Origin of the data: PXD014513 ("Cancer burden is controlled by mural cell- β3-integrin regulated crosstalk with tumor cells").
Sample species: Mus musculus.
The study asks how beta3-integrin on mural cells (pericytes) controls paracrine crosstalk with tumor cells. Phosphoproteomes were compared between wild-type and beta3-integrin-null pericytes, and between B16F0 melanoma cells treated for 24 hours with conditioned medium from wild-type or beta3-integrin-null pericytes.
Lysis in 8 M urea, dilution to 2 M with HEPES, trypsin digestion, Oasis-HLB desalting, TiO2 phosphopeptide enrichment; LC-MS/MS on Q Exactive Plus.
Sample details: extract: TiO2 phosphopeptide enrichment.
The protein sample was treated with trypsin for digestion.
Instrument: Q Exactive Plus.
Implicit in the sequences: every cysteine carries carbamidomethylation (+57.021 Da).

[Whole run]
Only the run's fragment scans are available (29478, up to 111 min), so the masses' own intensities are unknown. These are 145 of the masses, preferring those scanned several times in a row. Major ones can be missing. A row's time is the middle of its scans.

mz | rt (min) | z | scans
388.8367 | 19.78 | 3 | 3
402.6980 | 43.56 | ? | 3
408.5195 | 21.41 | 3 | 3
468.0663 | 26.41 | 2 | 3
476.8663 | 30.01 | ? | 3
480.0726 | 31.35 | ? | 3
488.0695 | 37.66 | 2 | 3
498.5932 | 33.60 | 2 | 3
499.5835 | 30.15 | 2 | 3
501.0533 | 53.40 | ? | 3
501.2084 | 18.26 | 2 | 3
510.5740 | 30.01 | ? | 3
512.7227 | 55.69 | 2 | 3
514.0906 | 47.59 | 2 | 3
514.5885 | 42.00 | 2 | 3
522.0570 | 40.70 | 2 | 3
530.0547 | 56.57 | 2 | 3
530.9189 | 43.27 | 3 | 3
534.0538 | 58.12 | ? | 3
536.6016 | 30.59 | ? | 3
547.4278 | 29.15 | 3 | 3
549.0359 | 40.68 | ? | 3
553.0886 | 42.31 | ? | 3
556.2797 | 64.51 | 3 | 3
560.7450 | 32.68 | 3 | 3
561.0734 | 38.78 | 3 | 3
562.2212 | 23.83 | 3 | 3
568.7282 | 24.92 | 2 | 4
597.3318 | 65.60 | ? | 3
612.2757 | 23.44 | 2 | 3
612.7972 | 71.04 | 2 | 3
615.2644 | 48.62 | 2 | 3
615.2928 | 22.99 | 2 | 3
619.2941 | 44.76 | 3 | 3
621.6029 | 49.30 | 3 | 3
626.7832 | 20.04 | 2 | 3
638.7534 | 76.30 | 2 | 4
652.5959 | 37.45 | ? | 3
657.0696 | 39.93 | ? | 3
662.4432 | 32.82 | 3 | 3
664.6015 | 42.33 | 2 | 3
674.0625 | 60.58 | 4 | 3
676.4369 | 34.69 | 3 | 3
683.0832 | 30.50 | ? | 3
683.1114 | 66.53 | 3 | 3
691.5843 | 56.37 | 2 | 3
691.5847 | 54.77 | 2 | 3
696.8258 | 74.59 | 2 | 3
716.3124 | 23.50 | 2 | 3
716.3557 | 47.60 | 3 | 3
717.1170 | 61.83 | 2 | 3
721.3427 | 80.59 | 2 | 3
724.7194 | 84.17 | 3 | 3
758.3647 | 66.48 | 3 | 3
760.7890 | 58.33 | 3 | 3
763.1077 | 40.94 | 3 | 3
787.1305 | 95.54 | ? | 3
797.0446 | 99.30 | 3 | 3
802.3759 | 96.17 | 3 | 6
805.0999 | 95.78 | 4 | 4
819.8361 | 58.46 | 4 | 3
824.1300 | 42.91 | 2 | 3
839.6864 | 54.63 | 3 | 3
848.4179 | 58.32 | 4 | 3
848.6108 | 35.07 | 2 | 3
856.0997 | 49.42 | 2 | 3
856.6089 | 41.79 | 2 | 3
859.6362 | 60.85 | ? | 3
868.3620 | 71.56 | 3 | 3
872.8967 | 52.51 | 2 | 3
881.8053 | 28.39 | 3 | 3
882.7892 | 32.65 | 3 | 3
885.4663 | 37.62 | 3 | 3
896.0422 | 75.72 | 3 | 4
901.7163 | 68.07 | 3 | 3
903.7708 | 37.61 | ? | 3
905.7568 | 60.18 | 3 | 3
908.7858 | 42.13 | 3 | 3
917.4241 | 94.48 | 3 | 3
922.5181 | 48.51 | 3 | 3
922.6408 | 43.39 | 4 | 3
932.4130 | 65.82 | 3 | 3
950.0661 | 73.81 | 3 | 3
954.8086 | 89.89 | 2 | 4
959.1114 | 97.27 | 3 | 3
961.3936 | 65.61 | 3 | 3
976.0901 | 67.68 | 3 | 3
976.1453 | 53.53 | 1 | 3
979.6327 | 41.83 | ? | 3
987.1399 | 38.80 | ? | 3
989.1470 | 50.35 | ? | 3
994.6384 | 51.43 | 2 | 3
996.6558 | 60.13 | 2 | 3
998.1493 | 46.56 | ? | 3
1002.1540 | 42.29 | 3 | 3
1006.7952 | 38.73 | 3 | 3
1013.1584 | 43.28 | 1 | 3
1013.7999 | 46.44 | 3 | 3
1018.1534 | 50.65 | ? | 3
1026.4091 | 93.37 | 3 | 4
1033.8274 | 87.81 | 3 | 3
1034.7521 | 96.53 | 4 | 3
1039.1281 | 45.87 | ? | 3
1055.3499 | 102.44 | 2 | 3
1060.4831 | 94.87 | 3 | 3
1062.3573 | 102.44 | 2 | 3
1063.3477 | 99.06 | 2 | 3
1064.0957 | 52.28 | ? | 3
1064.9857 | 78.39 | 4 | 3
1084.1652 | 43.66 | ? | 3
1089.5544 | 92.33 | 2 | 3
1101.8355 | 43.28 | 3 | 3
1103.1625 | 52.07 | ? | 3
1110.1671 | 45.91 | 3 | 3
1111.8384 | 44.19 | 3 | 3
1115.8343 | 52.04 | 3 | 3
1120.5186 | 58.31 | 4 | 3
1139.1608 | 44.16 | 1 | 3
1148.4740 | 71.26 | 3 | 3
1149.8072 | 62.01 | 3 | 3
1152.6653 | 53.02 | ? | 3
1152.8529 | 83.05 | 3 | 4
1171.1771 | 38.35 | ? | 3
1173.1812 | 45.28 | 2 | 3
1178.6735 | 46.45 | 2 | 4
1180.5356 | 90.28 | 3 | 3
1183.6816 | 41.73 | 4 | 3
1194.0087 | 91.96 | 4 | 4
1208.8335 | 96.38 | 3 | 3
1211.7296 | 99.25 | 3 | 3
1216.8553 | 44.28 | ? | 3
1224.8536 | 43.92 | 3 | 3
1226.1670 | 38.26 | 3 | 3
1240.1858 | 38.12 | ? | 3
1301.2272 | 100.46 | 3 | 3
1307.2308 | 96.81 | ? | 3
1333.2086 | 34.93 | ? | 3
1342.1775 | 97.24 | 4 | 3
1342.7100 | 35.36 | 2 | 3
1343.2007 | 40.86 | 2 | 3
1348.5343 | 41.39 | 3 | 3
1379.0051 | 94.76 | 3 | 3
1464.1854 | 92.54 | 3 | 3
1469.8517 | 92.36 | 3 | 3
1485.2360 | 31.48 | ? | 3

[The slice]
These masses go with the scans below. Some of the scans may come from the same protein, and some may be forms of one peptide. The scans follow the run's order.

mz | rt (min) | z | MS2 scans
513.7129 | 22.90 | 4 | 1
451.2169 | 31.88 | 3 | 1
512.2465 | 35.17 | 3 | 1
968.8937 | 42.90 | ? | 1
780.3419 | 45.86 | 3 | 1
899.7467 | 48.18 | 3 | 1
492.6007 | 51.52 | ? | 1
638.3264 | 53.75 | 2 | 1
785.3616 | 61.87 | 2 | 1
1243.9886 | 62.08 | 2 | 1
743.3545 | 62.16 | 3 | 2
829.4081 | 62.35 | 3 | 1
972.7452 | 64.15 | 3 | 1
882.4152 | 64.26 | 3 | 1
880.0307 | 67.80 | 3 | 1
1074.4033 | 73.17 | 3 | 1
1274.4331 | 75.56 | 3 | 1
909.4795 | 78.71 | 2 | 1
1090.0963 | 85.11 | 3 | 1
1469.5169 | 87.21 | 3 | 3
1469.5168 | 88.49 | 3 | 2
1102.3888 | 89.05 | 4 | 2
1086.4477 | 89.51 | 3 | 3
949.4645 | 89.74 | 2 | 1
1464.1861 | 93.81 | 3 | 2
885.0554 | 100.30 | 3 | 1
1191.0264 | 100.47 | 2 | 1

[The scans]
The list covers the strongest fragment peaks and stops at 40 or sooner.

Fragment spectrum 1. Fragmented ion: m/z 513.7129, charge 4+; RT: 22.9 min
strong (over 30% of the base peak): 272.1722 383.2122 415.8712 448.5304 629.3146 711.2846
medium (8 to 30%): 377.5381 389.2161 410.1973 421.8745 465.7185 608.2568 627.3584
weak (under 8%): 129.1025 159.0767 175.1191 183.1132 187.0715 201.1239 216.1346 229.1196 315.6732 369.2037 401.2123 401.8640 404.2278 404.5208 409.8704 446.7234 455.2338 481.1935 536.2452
Peptide: IDASKNEEDEGHSNSS[Phospho]PR
Probability correct: 50%
Competing matches: -
Assignments: 175.1191 [y1], 201.1239 [a2], 229.1196 [b2], 272.1722 [y2], 629.3146 [b6]

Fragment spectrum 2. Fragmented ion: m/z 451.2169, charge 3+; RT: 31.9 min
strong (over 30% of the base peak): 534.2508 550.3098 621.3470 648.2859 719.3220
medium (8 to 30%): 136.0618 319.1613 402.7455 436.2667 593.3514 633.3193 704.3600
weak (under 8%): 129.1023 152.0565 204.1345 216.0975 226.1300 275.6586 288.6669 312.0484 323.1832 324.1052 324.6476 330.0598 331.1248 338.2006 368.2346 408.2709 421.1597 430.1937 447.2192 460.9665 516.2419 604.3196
Peptide: S[Phospho]RPLNAVSQDGK
Probability correct: 99%
Competing matches: -
Assignments: 129.1023 [y1-H2O], 204.1345 [y2], 216.0975 [SQ internal], 226.1300 [b2-H3PO4], 275.6586 [b5-H3PO4²⁺], 319.1613 [y3], 323.1832 [b3-H3PO4], 324.1052 [b2], 324.6476 [b5²⁺], 331.1248 [SQD internal], 421.1597 [b3], 430.1937 [y4-NH3], 436.2667 [b4-H3PO4], 447.2192 [y4], 550.3098 [b5-H3PO4], 621.3470 [b6-H3PO4], 633.3193 [y6], 648.2859 [b5], 704.3600 [y7], 719.3220 [b6]

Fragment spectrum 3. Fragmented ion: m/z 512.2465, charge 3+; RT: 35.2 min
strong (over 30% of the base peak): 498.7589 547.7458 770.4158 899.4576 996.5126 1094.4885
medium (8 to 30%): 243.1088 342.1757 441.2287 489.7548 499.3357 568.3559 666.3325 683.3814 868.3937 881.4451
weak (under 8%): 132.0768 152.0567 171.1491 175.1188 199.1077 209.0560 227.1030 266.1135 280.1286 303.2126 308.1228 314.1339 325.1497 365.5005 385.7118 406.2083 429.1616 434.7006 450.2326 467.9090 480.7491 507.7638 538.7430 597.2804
Peptide: NQVVPESDS[Phospho]PVKR
Probability correct: 99%
Competing matches: -
Assignments: 175.1188 [y1], 199.1077 [PE-CO internal], 227.1030 [PE internal], 243.1088 [b2], 303.2126 [y2], 314.1339 [PES internal], 325.1497 [b3-NH3], 342.1757 [b3], 385.7118 [y7-H3PO4²⁺], 429.1616 [PESD internal], 434.7006 [y7²⁺], 450.2326 [y8-H3PO4²⁺], 498.7589 [y9-H3PO4²⁺], 499.3357 [y4], 538.7430 [y9-H2O²⁺], 547.7458 [y9²⁺], 568.3559 [y5-H3PO4], 597.2804 [y10²⁺], 666.3325 [y5], 683.3814 [y6-H3PO4], 770.4158 [y7-H3PO4], 868.3937 [y7], 899.4576 [y8-H3PO4], 996.5126 [y9-H3PO4], 1094.4885 [y9]

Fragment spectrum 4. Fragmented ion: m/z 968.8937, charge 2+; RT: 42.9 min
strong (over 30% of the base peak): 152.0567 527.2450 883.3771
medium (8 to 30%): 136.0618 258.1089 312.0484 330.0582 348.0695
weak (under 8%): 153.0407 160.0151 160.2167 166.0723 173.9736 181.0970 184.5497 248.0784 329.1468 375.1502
Peptide: AGEAPTENPAPATEQSS[Phospho]AE
Probability correct: 25%
Competing matches: AGEAPTENPAPATEQS[Phospho]SAE, probability 25%; AGEAPTENPAPAT[Phospho]EQSSAE, probability 5%
Assignments (first sequence): 258.1089 [b3], 329.1468 [b4], 375.1502 [y4-H3PO4], 527.2450 [b6]

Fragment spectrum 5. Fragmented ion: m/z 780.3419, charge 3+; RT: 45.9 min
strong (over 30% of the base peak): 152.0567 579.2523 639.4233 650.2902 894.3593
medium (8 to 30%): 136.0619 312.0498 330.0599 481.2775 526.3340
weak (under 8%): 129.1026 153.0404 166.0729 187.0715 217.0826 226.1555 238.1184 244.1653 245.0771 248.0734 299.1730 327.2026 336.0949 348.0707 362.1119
Peptide: KVAQVLSCEGEDEDEAPGT[Phospho]PK
Probability correct: 90%
Competing matches: -
Assignments: 129.1026 [y1-H2O], 187.0715 [EG internal], 217.0826 [ED-CO internal], 226.1555 [y2-H2O], 244.1653 [y2], 245.0771 [ED internal], 299.1730 [VAQ internal], 327.2026 [y3-H3PO4], 336.0949 [PGT[Phospho] internal], 481.2775 [y5-H3PO4], 526.3340 [b5], 579.2523 [y5], 639.4233 [b6], 650.2902 [y6], 894.3593 [y8]

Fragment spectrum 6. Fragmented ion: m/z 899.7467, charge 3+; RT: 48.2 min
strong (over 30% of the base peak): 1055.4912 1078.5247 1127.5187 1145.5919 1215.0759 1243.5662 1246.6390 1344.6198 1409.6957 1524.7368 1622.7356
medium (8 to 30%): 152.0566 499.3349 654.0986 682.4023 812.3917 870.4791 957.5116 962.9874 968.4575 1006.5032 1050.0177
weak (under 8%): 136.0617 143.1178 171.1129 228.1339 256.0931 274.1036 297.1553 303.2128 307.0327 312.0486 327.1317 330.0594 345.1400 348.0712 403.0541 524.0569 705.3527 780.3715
Peptide: VAGSEGSSSTLVDYTSTSSTGGS[Phospho]PVRK
Probability correct: 98%
Competing matches: -
Assignments: 143.1178 [a2], 171.1129 [b2], 228.1339 [b3], 256.0931 [GSE-H2O internal], 274.1036 [GSE internal], 297.1553 [b4-H2O], 303.2128 [y2], 345.1400 [AGSE internal], 499.3349 [y4], 682.4023 [y7-H3PO4], 705.3527 [y6-H2O], 780.3715 [y7], 812.3917 [y16-H3PO4²⁺], 870.4791 [y9-H3PO4], 957.5116 [y10-H3PO4], 962.9874 [y19-H3PO4²⁺], 968.4575 [y9], 1006.5032 [y20-H3PO4²⁺], 1050.0177 [y21-H3PO4²⁺], 1055.4912 [y10], 1078.5247 [y22-H3PO4²⁺], 1127.5187 [y22²⁺], 1145.5919 [y12-H3PO4], 1215.0759 [y25-H3PO4²⁺], 1243.5662 [y12], 1246.6390 [y13-H3PO4], 1344.6198 [y13], 1409.6957 [y14-H3PO4], 1524.7368 [y15-H3PO4]

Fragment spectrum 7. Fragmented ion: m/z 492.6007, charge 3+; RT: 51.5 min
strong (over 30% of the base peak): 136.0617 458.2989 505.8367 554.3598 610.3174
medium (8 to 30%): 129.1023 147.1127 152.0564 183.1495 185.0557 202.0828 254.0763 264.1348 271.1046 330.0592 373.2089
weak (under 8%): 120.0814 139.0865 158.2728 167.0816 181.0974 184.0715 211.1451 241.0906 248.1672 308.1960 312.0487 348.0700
Peptide: SNS[Phospho]PPILTKPTLK
Probability correct: 90%
Competing matches: -
Assignments: 129.1023 [y1-H2O], 147.1127 [y1], 183.1495 [PI-CO internal], 184.0715 [b2-H2O], 185.0557 [b2-NH3], 202.0828 [b2], 211.1451 [PI internal], 271.1046 [b3-H3PO4], 308.1960 [PPI internal], 458.2989 [y4], 505.8367 [y9²⁺], 554.3598 [y10²⁺]

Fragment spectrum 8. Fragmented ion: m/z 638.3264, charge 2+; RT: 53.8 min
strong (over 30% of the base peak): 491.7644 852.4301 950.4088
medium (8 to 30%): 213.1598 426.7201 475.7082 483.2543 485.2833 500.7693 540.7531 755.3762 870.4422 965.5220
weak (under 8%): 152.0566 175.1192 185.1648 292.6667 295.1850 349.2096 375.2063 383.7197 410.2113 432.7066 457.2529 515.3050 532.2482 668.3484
Peptide: LVLPSNS[Phospho]PNVR
Probability correct: 95%
Competing matches: -
Assignments: 175.1192 [y1], 185.1648 [a2], 213.1598 [b2], 426.7201 [y8-H3PO4²⁺], 475.7082 [y8²⁺], 485.2833 [y4], 532.2482 [y9²⁺], 668.3484 [y6-H3PO4], 755.3762 [y7-H3PO4], 852.4301 [y8-H3PO4], 950.4088 [y8], 965.5220 [y9-H3PO4]

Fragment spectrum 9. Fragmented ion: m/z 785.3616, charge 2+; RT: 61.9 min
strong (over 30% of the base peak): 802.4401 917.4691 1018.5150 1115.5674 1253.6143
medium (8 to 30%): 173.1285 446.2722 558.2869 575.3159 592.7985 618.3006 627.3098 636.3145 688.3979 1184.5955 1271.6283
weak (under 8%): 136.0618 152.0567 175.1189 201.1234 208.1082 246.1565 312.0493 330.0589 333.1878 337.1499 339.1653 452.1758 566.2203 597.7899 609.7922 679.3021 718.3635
Peptide: SLSS[Phospho]PTDNLELSAR
Probability correct: 99%
Competing matches: -
Assignments: 173.1285 [a2], 175.1189 [y1], 201.1234 [b2], 246.1565 [y2], 333.1878 [y3], 446.2722 [y4], 558.2869 [y10²⁺], 575.3159 [y5], 592.7985 [y11-H3PO4²⁺], 636.3145 [y12-H3PO4²⁺], 688.3979 [y6], 802.4401 [y7], 917.4691 [y8], 1018.5150 [y9], 1115.5674 [y10], 1184.5955 [y11-H3PO4], 1271.6283 [y12-H3PO4]

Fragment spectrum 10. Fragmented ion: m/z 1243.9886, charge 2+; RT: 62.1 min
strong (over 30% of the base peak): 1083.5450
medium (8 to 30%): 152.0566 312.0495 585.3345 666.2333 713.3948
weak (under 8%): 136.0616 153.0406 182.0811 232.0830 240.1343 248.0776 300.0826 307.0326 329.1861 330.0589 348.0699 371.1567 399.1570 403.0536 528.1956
Peptide: KQSQIQNQQSS[Phospho]DLDS[Phospho]DVEDY
Probability correct: 20%
Competing matches: KQSQIQNQQS[Phospho]SDLDS[Phospho]DVEDY, probability 15%; KQSQIQNQQS[Phospho]S[Phospho]DLDSDVEDY, probability 10%; KQSQIQNQQSS[Phospho]DLDSDVEDY[Phospho], probability 5%
Assignments (first sequence): 182.0811 [y1], 240.1343 [b2-NH3], 585.3345 [b5], 713.3948 [b6], 1083.5450 [b9]

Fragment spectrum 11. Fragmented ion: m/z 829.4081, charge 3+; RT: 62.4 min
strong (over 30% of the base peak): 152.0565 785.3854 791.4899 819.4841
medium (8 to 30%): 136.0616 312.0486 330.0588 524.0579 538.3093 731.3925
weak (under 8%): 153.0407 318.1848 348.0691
Peptide: RVPGQPLAPGSGS[Phospho]PCTLSPLTGEK
Probability correct: 45%
Competing matches: RVPGQPLAPGS[Phospho]GSPCTLSPLTGEK, probability 10%
Assignments (first sequence): 318.1848 [b6²⁺], 538.3093 [b5], 731.3925 [y7], 785.3854 [y16-H3PO4²⁺], 791.4899 [a8], 819.4841 [b8]

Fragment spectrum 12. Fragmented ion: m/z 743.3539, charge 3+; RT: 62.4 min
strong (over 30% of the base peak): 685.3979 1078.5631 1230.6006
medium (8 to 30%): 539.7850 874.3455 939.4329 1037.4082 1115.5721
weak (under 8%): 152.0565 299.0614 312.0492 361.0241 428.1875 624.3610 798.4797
Peptide: DRSS[Phospho]PPPGYIPDELHQIAR
Probability correct: 75%
Competing matches: DRS[Phospho]SPPPGYIPDELHQIAR, probability 15%
Assignments (first sequence): 428.1875 [b4-H3PO4], 539.7850 [y9²⁺], 624.3610 [y5], 874.3455 [b8], 939.4329 [b9-H3PO4], 1037.4082 [b9], 1078.5631 [y9]

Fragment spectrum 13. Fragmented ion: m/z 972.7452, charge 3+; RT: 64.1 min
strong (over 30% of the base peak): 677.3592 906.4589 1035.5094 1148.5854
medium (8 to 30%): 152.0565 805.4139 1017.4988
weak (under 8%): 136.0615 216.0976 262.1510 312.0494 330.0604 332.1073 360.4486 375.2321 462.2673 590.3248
Peptide: SQS[Phospho]SEGVSSLSSS[Phospho]PSNSLETQSQSLSR
Probability correct: 10%
Competing matches: SQSS[Phospho]EGVSSLSSS[Phospho]PSNSLETQSQSLSR, probability 10%; SQSSEGVS[Phospho]SLSSS[Phospho]PSNSLETQSQSLSR, probability 5%; SQSSEGVSS[Phospho]LSSS[Phospho]PSNSLETQSQSLSR, probability 5%
Assignments (first sequence): 216.0976 [b2], 262.1510 [y2], 375.2321 [y3], 462.2673 [y4], 590.3248 [y5], 677.3592 [y6], 805.4139 [y7], 906.4589 [y8], 1017.4988 [y9-H2O], 1035.5094 [y9], 1148.5854 [y10]

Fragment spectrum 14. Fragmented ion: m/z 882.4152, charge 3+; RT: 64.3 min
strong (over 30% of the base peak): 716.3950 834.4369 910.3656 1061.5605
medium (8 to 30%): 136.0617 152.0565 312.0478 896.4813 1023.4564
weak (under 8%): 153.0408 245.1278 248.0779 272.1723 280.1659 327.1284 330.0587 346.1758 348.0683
Peptide: KGVSASSVPFTPSS[Phospho]PLLSCSQEGSR
Probability correct: 50%
Competing matches: KGVSASSVPFTPS[Phospho]SPLLSCSQEGSR, probability 10%
Assignments (first sequence): 245.1278 [y2-NH3], 346.1758 [PFT internal], 716.3950 [b8], 910.3656 [y8], 1023.4564 [y9], 1061.5605 [b11]

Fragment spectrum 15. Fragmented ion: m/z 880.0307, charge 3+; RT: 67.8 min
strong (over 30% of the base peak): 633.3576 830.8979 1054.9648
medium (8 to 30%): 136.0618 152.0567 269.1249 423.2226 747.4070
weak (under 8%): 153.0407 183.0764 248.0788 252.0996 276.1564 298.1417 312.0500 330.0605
Peptide: AQS[Phospho]YPDNHQEFTDYDNPIFEK
Probability correct: 75%
Competing matches: AQSY[Phospho]PDNHQEFTDYDNPIFEK, probability 15%
Assignments (first sequence): 183.0764 [b2-NH3], 269.1249 [b3-H3PO4], 276.1564 [y2], 423.2226 [y3], 633.3576 [y5], 747.4070 [y6], 1054.9648 [y17²⁺]

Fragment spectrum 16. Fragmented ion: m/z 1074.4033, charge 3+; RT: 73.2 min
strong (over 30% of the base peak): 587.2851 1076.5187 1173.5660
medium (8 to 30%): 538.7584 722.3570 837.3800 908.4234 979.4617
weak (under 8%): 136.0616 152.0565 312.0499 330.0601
Peptide: NYAGEEEEEGS[Phospho]GSS[Phospho]EGFEPPAADGQFSGAR
Probability correct: 10%
Competing matches: NYAGEEEEEGSGS[Phospho]S[Phospho]EGFEPPAADGQFSGAR, probability 10%; NYAGEEEEEGS[Phospho]GS[Phospho]SEGFEPPAADGQFSGAR, probability 10%; NY[Phospho]AGEEEEEGSGSS[Phospho]EGFEPPAADGQFSGAR, probability 5%
Assignments (first sequence): 538.7584 [y11²⁺], 587.2851 [y12²⁺], 722.3570 [y7], 837.3800 [y8], 908.4234 [y9], 979.4617 [y10], 1076.5187 [y11], 1173.5660 [y12]

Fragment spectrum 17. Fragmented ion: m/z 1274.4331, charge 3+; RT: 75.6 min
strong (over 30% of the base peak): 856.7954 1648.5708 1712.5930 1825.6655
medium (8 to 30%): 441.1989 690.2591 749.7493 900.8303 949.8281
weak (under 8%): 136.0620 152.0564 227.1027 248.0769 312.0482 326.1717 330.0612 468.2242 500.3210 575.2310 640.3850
Peptide: FSEM[Oxidation]MDHMGGDEDVDLPEVDGADDDS[Phospho]QDS[Phospho]DDEK
Probability correct: 20%
Competing matches: FSEMM[Oxidation]DHMGGDEDVDLPEVDGADDDS[Phospho]QDS[Phospho]DDEK, probability 20%; FSEMMDHM[Oxidation]GGDEDVDLPEVDGADDDS[Phospho]QDS[Phospho]DDEK, probability 20%
Assignments (first sequence): 227.1027 [PE internal], 326.1717 [DLP internal], 441.1989 [PEVD internal], 575.2310 [y5-H3PO4], 690.2591 [y6-H3PO4], 749.7493 [b13²⁺], 856.7954 [b15²⁺], 949.8281 [y17-H3PO4²⁺], 1712.5930 [b15], 1825.6655 [b16]

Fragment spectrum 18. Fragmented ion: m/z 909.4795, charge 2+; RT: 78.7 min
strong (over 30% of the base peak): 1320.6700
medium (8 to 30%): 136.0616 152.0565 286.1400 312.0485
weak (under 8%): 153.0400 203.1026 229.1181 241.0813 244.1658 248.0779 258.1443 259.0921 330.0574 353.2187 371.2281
Peptide: LDGLVDTPTGYIESLPK
Probability correct: 65%
Competing matches: -
Assignments: 229.1181 [b2], 244.1658 [y2], 258.1443 [a3], 286.1400 [b3], 1320.6700 [y12]

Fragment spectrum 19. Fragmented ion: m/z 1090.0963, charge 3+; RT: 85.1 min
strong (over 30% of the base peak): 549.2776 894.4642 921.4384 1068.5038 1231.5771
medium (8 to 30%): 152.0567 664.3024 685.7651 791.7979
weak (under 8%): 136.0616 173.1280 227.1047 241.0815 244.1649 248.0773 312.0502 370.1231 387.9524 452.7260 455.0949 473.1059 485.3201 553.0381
Peptide: S[Phospho]AVHYDEDSGS[Phospho]EEETLQYFSAVDPNYR
Probability correct: 10%
Competing matches: S[Phospho]AVHYDEDS[Phospho]GSEEETLQYFSAVDPNYR, probability 10%; S[Phospho]AVHYDEDSGSEEET[Phospho]LQYFSAVDPNYR, probability 10%; SAVHYDEDS[Phospho]GS[Phospho]EEETLQYFSAVDPNYR, probability 5%
Assignments (first sequence): 549.2776 [y4], 664.3024 [y5], 921.4384 [y8], 1068.5038 [y9], 1231.5771 [y10]

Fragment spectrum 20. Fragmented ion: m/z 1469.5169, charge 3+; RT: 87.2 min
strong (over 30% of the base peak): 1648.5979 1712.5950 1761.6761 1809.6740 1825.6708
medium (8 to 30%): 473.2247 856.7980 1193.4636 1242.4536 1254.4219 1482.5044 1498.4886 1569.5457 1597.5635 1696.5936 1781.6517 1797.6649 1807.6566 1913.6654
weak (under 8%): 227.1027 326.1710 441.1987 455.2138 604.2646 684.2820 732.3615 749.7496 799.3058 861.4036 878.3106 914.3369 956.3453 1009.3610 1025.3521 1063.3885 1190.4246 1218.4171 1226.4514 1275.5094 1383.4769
Peptide: FSEMMDHM[Oxidation]GGDEDVDLPEVDGADDDS[Phospho]QDS[Phospho]DDEKMPDLE
Probability correct: 55%
Competing matches: FSEM[Oxidation]MDHMGGDEDVDLPEVDGADDDS[Phospho]QDS[Phospho]DDEKMPDLE, probability 15%; FSEMM[Oxidation]DHMGGDEDVDLPEVDGADDDS[Phospho]QDS[Phospho]DDEKMPDLE, probability 15%
Assignments (first sequence): 227.1027 [PE internal], 326.1710 [DLP internal], 441.1987 [PEVD internal], 455.2138 [y4-H2O], 473.2247 [y4], 604.2646 [y5], 732.3615 [y6], 749.7496 [b13²⁺], 856.7980 [b15²⁺], 861.4036 [y7], 878.3106 [b7], 1025.3521 [b8], 1190.4246 [b11-CH4SO], 1242.4536 [y22-H3PO4²⁺], 1254.4219 [b11], 1275.5094 [y11-H3PO4], 1383.4769 [b12], 1498.4886 [b13], 1597.5635 [b14], 1648.5979 [b15-CH4SO], 1712.5950 [b15], 1761.6761 [b16-CH4SO], 1807.6566 [b16-H2O], 1825.6708 [b16]

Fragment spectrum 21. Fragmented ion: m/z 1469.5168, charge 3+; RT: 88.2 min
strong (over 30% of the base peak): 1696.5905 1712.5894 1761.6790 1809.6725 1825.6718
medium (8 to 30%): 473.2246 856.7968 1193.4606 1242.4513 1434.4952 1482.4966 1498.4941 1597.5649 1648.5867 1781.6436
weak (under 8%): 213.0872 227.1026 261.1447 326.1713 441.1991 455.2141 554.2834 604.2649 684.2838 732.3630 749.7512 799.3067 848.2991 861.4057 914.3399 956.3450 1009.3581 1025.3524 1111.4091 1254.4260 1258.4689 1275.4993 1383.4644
Peptide: FSEM[Oxidation]MDHMGGDEDVDLPEVDGADDDS[Phospho]QDS[Phospho]DDEKMPDLE
Probability correct: 35%
Competing matches: FSEMM[Oxidation]DHMGGDEDVDLPEVDGADDDS[Phospho]QDS[Phospho]DDEKMPDLE, probability 30%; FSEMMDHM[Oxidation]GGDEDVDLPEVDGADDDS[Phospho]QDS[Phospho]DDEKMPDLE, probability 25%
Assignments (first sequence): 213.0872 [PD internal], 227.1026 [PE internal], 261.1447 [y2], 326.1713 [DLP internal], 441.1991 [PEVD internal], 455.2141 [y4-H2O], 473.2246 [y4], 604.2649 [y5], 732.3630 [y6], 749.7512 [b13²⁺], 856.7968 [b15²⁺], 861.4057 [y7], 1025.3524 [b8], 1242.4513 [y22-H3PO4²⁺], 1254.4260 [b11], 1275.4993 [y11-H3PO4], 1383.4644 [b12], 1434.4952 [b13-CH4SO], 1498.4941 [b13], 1597.5649 [b14], 1648.5867 [b15-CH4SO], 1712.5894 [b15], 1761.6790 [b16-CH4SO], 1825.6718 [b16]

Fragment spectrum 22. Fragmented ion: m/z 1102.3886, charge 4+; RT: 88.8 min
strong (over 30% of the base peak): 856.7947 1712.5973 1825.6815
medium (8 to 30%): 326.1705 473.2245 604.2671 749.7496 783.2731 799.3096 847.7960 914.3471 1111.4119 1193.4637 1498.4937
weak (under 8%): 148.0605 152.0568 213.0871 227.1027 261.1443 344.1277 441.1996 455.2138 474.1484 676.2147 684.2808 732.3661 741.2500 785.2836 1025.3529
Peptide: FSEMMDHM[Oxidation]GGDEDVDLPEVDGADDDS[Phospho]QDS[Phospho]DDEKMPDLE
Probability correct: 35%
Competing matches: FSEM[Oxidation]MDHMGGDEDVDLPEVDGADDDS[Phospho]QDS[Phospho]DDEKMPDLE, probability 30%; FSEMM[Oxidation]DHMGGDEDVDLPEVDGADDDS[Phospho]QDS[Phospho]DDEKMPDLE, probability 25%
Assignments (first sequence): 148.0605 [y1], 213.0871 [PD internal], 227.1027 [PE internal], 261.1443 [y2], 326.1705 [DLP internal], 344.1277 [MPD internal], 441.1996 [PEVD internal], 455.2138 [y4-H2O], 473.2245 [y4], 604.2671 [y5], 732.3661 [y6], 741.2500 [b6], 749.7496 [b13²⁺], 847.7960 [b15-H2O²⁺], 856.7947 [b15²⁺], 1025.3529 [b8], 1498.4937 [b13], 1712.5973 [b15], 1825.6815 [b16]

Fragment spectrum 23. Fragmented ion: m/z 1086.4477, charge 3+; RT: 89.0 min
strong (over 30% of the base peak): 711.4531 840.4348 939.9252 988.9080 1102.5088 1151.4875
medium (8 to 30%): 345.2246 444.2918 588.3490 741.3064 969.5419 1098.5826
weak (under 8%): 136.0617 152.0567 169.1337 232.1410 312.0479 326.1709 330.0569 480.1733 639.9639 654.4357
Peptide: TIGENDEVPVEPES[Phospho]DS[Phospho]GDEEEEGPIVLGR
Probability correct: 85%
Competing matches: -
Assignments: 232.1410 [y2], 326.1709 [EVP internal], 345.2246 [y3], 444.2918 [y4], 654.4357 [y6], 711.4531 [y7], 741.3064 [b7-H2O], 969.5419 [y9], 988.9080 [y18-H3PO4²⁺], 1098.5826 [y10], 1151.4875 [y21-H3PO4²⁺]

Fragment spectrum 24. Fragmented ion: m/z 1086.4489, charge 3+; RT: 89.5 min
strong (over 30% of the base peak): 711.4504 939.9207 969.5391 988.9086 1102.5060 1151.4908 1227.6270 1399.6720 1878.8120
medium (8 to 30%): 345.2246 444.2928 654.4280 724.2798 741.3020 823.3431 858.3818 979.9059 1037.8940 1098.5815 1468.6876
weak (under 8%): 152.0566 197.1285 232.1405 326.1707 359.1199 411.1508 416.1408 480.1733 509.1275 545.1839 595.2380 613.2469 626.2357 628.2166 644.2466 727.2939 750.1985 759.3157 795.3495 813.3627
Same precursor as scan 23. Recurring here: that scan's y2, y3, y4, y6, y7, y9 and y10.
Peptide: TIGENDEVPVEPES[Phospho]DS[Phospho]GDEEEEGPIVLGR
Probability correct: 90%
Competing matches: -
Assignments: 197.1285 [b2-H2O], 232.1405 [y2], 326.1707 [EVP internal], 345.2246 [y3], 359.1199 [END internal], 416.1408 [GEND internal], 444.2928 [y4], 509.1275 [PES[Phospho]D internal], 613.2469 [b6-NH3], 654.4280 [y6], 711.4504 [y7], 741.3020 [b7-H2O], 759.3157 [b7], 858.3818 [b8], 969.5391 [y9], 988.9086 [y18-H3PO4²⁺], 1037.8940 [y18²⁺], 1098.5815 [y10], 1151.4908 [y21-H3PO4²⁺], 1227.6270 [y11], 1399.6720 [y13], 1468.6876 [y14-H3PO4]

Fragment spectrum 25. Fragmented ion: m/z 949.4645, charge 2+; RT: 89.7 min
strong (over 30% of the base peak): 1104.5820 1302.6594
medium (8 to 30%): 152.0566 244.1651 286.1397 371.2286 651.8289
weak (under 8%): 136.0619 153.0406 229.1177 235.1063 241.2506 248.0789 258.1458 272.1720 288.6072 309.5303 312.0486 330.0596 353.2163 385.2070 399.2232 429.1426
Peptide: LDGLVDT[Phospho]PTGYIESLPK
Probability correct: 85%
Competing matches: -
Assignments: 229.1177 [b2], 244.1651 [y2], 258.1458 [a3], 286.1397 [b3], 371.2286 [a4], 385.2070 [DGLV internal], 399.2232 [b4], 651.8289 [y12-H3PO4²⁺], 1104.5820 [y10], 1302.6594 [y12-H3PO4]

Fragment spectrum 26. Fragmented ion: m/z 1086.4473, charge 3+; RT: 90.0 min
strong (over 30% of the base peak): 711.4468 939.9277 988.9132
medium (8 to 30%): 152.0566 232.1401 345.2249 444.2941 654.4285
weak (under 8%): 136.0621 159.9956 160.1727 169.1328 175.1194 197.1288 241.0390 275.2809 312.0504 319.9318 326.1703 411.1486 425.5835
Same precursor as scan 23. Shared peaks include that scan's y2, y3, y4, y6 and y7.
Peptide: TIGENDEVPVEPES[Phospho]DS[Phospho]GDEEEEGPIVLGR
Probability correct: 70%
Competing matches: T[Phospho]IGENDEVPVEPESDS[Phospho]GDEEEEGPIVLGR, probability 10%; T[Phospho]IGENDEVPVEPES[Phospho]DSGDEEEEGPIVLGR, probability 10%
Assignments (first sequence): 175.1194 [y1], 197.1288 [b2-H2O], 232.1401 [y2], 326.1703 [EVP internal], 345.2249 [y3], 444.2941 [y4], 654.4285 [y6], 711.4468 [y7], 988.9132 [y18-H3PO4²⁺]

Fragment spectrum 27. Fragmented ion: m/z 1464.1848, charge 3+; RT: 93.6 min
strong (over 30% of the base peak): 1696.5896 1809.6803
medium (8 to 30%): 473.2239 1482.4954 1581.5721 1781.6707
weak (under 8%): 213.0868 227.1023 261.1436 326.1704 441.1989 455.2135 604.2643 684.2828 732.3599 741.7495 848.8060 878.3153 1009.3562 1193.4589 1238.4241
Peptide: FSEMMDHMGGDEDVDLPEVDGADDDS[Phospho]QDS[Phospho]DDEKMPDLE
Probability correct: 90%
Competing matches: -
Assignments: 213.0868 [PD internal], 227.1023 [PE internal], 261.1436 [y2], 326.1704 [DLP internal], 441.1989 [PEVD internal], 455.2135 [y4-H2O], 473.2239 [y4], 604.2643 [y5], 732.3599 [y6], 741.7495 [b13²⁺], 848.8060 [b15²⁺], 878.3153 [b7], 1009.3562 [b8], 1238.4241 [b11], 1482.4954 [b13], 1581.5721 [b14], 1696.5896 [b15], 1781.6707 [a16], 1809.6803 [b16]

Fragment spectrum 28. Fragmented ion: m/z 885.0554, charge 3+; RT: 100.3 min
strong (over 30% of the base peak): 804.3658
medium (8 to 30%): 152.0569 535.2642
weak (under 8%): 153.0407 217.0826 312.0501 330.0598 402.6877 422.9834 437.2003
Peptide: SESGGLGVSMVEYVLSSS[Phospho]PGDSCLR
Probability correct: 35%
Competing matches: SESGGLGVSMVEYVLS[Phospho]SSPGDSCLR, probability 10%
Assignments (first sequence): 217.0826 [b2], 402.6877 [y7²⁺], 437.2003 [y8-H3PO4²⁺], 535.2642 [y4], 804.3658 [y7]

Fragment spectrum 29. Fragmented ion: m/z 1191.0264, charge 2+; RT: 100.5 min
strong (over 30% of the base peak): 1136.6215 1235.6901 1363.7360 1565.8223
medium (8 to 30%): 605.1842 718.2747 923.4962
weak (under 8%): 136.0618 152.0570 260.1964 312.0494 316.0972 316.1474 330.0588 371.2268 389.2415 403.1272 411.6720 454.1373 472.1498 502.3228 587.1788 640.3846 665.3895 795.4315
Peptide: S[Phospho]MDSSDLSDGAVTLQEYLELK
Probability correct: 40%
Competing matches: SMDS[Phospho]SDLSDGAVTLQEYLELK, probability 30%; SMDSS[Phospho]DLSDGAVTLQEYLELK, probability 25%
Assignments (first sequence): 260.1964 [y2], 316.0972 [b3-H3PO4], 371.2268 [y3-H2O], 389.2415 [y3], 403.1272 [b4-H3PO4], 502.3228 [y4], 605.1842 [b6-H3PO4], 665.3895 [y5], 718.2747 [b7-H3PO4], 1136.6215 [y9], 1235.6901 [y10], 1363.7360 [y12], 1565.8223 [y14]

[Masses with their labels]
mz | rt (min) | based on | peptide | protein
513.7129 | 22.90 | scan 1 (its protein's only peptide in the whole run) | IDASKNEEDEGHSNSS[Phospho]PR (only a guess) | Hnrnpd, if the peptide is right (rests on one peptide)
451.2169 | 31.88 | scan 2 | S[Phospho]RPLNAVSQDGK | Ybx3
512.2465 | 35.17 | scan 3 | NQVVPESDS[Phospho]PVKR | Lig1
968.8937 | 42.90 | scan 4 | AGEAPTENPAPATEQSS[Phospho]AE (only a guess) | Ybx3, if the peptide is right
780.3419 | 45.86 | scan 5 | KVAQVLSCEGEDEDEAPGT[Phospho]PK | Lig1
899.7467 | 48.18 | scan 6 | VAGSEGSSSTLVDYTSTSSTGGS[Phospho]PVRK | Rbbp6
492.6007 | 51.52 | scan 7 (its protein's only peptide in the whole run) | SNS[Phospho]PPILTKPTLK | Kat6a (rests on one peptide)
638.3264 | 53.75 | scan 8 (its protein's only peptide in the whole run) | LVLPSNS[Phospho]PNVR | Cenpc (rests on one peptide)
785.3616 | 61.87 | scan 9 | SLSS[Phospho]PTDNLELSAR | Git1
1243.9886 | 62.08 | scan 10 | KQSQIQNQQSS[Phospho]DLDS[Phospho]DVEDY (only a guess) | Lig1, if the peptide is right
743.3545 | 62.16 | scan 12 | DRSS[Phospho]PPPGYIPDELHQIAR (site uncertain) | Map3k2
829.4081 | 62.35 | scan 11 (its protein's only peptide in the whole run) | RVPGQPLAPGSGS[Phospho]PCTLSPLTGEK (only a guess) | Gtse1, if the peptide is right (rests on one peptide)
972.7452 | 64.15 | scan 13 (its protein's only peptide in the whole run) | SQS[Phospho]SEGVSSLSSS[Phospho]PSNSLETQSQSLSR (only a guess) | Ube4b, if the peptide is right (rests on one peptide)
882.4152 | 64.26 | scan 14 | KGVSASSVPFTPSS[Phospho]PLLSCSQEGSR (only a guess) | Git1, if the peptide is right
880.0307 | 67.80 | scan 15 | AQS[Phospho]YPDNHQEFTDYDNPIFEK (site uncertain) | Map3k2
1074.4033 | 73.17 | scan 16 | NYAGEEEEEGS[Phospho]GSS[Phospho]EGFEPPAADGQFSGAR (only a guess) | Ybx3, if the peptide is right
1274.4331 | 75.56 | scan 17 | FSEM[Oxidation]MDHMGGDEDVDLPEVDGADDDS[Phospho]QDS[Phospho]DDEK (only a guess) | Ptges3, if the peptide is right
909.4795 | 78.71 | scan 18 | LDGLVDTPTGYIESLPK (uncertain) | Nap1l1, if the peptide is right
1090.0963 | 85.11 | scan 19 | S[Phospho]AVHYDEDSGS[Phospho]EEETLQYFSAVDPNYR (only a guess) | Atg2b, if the peptide is right
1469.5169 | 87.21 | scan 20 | FSEMMDHM[Oxidation]GGDEDVDLPEVDGADDDS[Phospho]QDS[Phospho]DDEKMPDLE (site uncertain) | Ptges3
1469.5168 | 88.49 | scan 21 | FSEM[Oxidation]MDHMGGDEDVDLPEVDGADDDS[Phospho]QDS[Phospho]DDEKMPDLE (site uncertain) | Ptges3
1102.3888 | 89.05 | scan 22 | FSEMMDHM[Oxidation]GGDEDVDLPEVDGADDDS[Phospho]QDS[Phospho]DDEKMPDLE (site uncertain) | Ptges3
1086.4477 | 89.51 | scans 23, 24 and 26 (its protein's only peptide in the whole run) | TIGENDEVPVEPES[Phospho]DS[Phospho]GDEEEEGPIVLGR | Ddx27 (rests on one peptide)
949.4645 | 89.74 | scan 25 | LDGLVDT[Phospho]PTGYIESLPK | Nap1l1
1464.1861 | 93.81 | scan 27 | FSEMMDHMGGDEDVDLPEVDGADDDS[Phospho]QDS[Phospho]DDEKMPDLE | Ptges3
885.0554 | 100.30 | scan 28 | SESGGLGVSMVEYVLSSS[Phospho]PGDSCLR (only a guess) | Pum1, if the peptide is right
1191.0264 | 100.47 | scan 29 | S[Phospho]MDSSDLSDGAVTLQEYLELK (site uncertain) | Git1

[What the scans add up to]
- Scans 3 and 5: 2 peptides of DNA ligase 1 (Lig1, P37913). These scans cover residues 43-55 and 59-79 of its 916 residues. Scan 10 may belong here too.
- Scans 9 and 29: 2 peptides of ARF GTPase-activating protein GIT1 (Git1, Q68FF6). These scans cover residues 368-381 and 419-439 of its 770 residues. Scan 14 may belong here too.
- Scans 12 and 15: 2 peptides of mitogen-activated protein kinase kinase kinase (Map3k2, G5E8L8). These scans cover residues 161-179 and 237-257 of its 619 residues.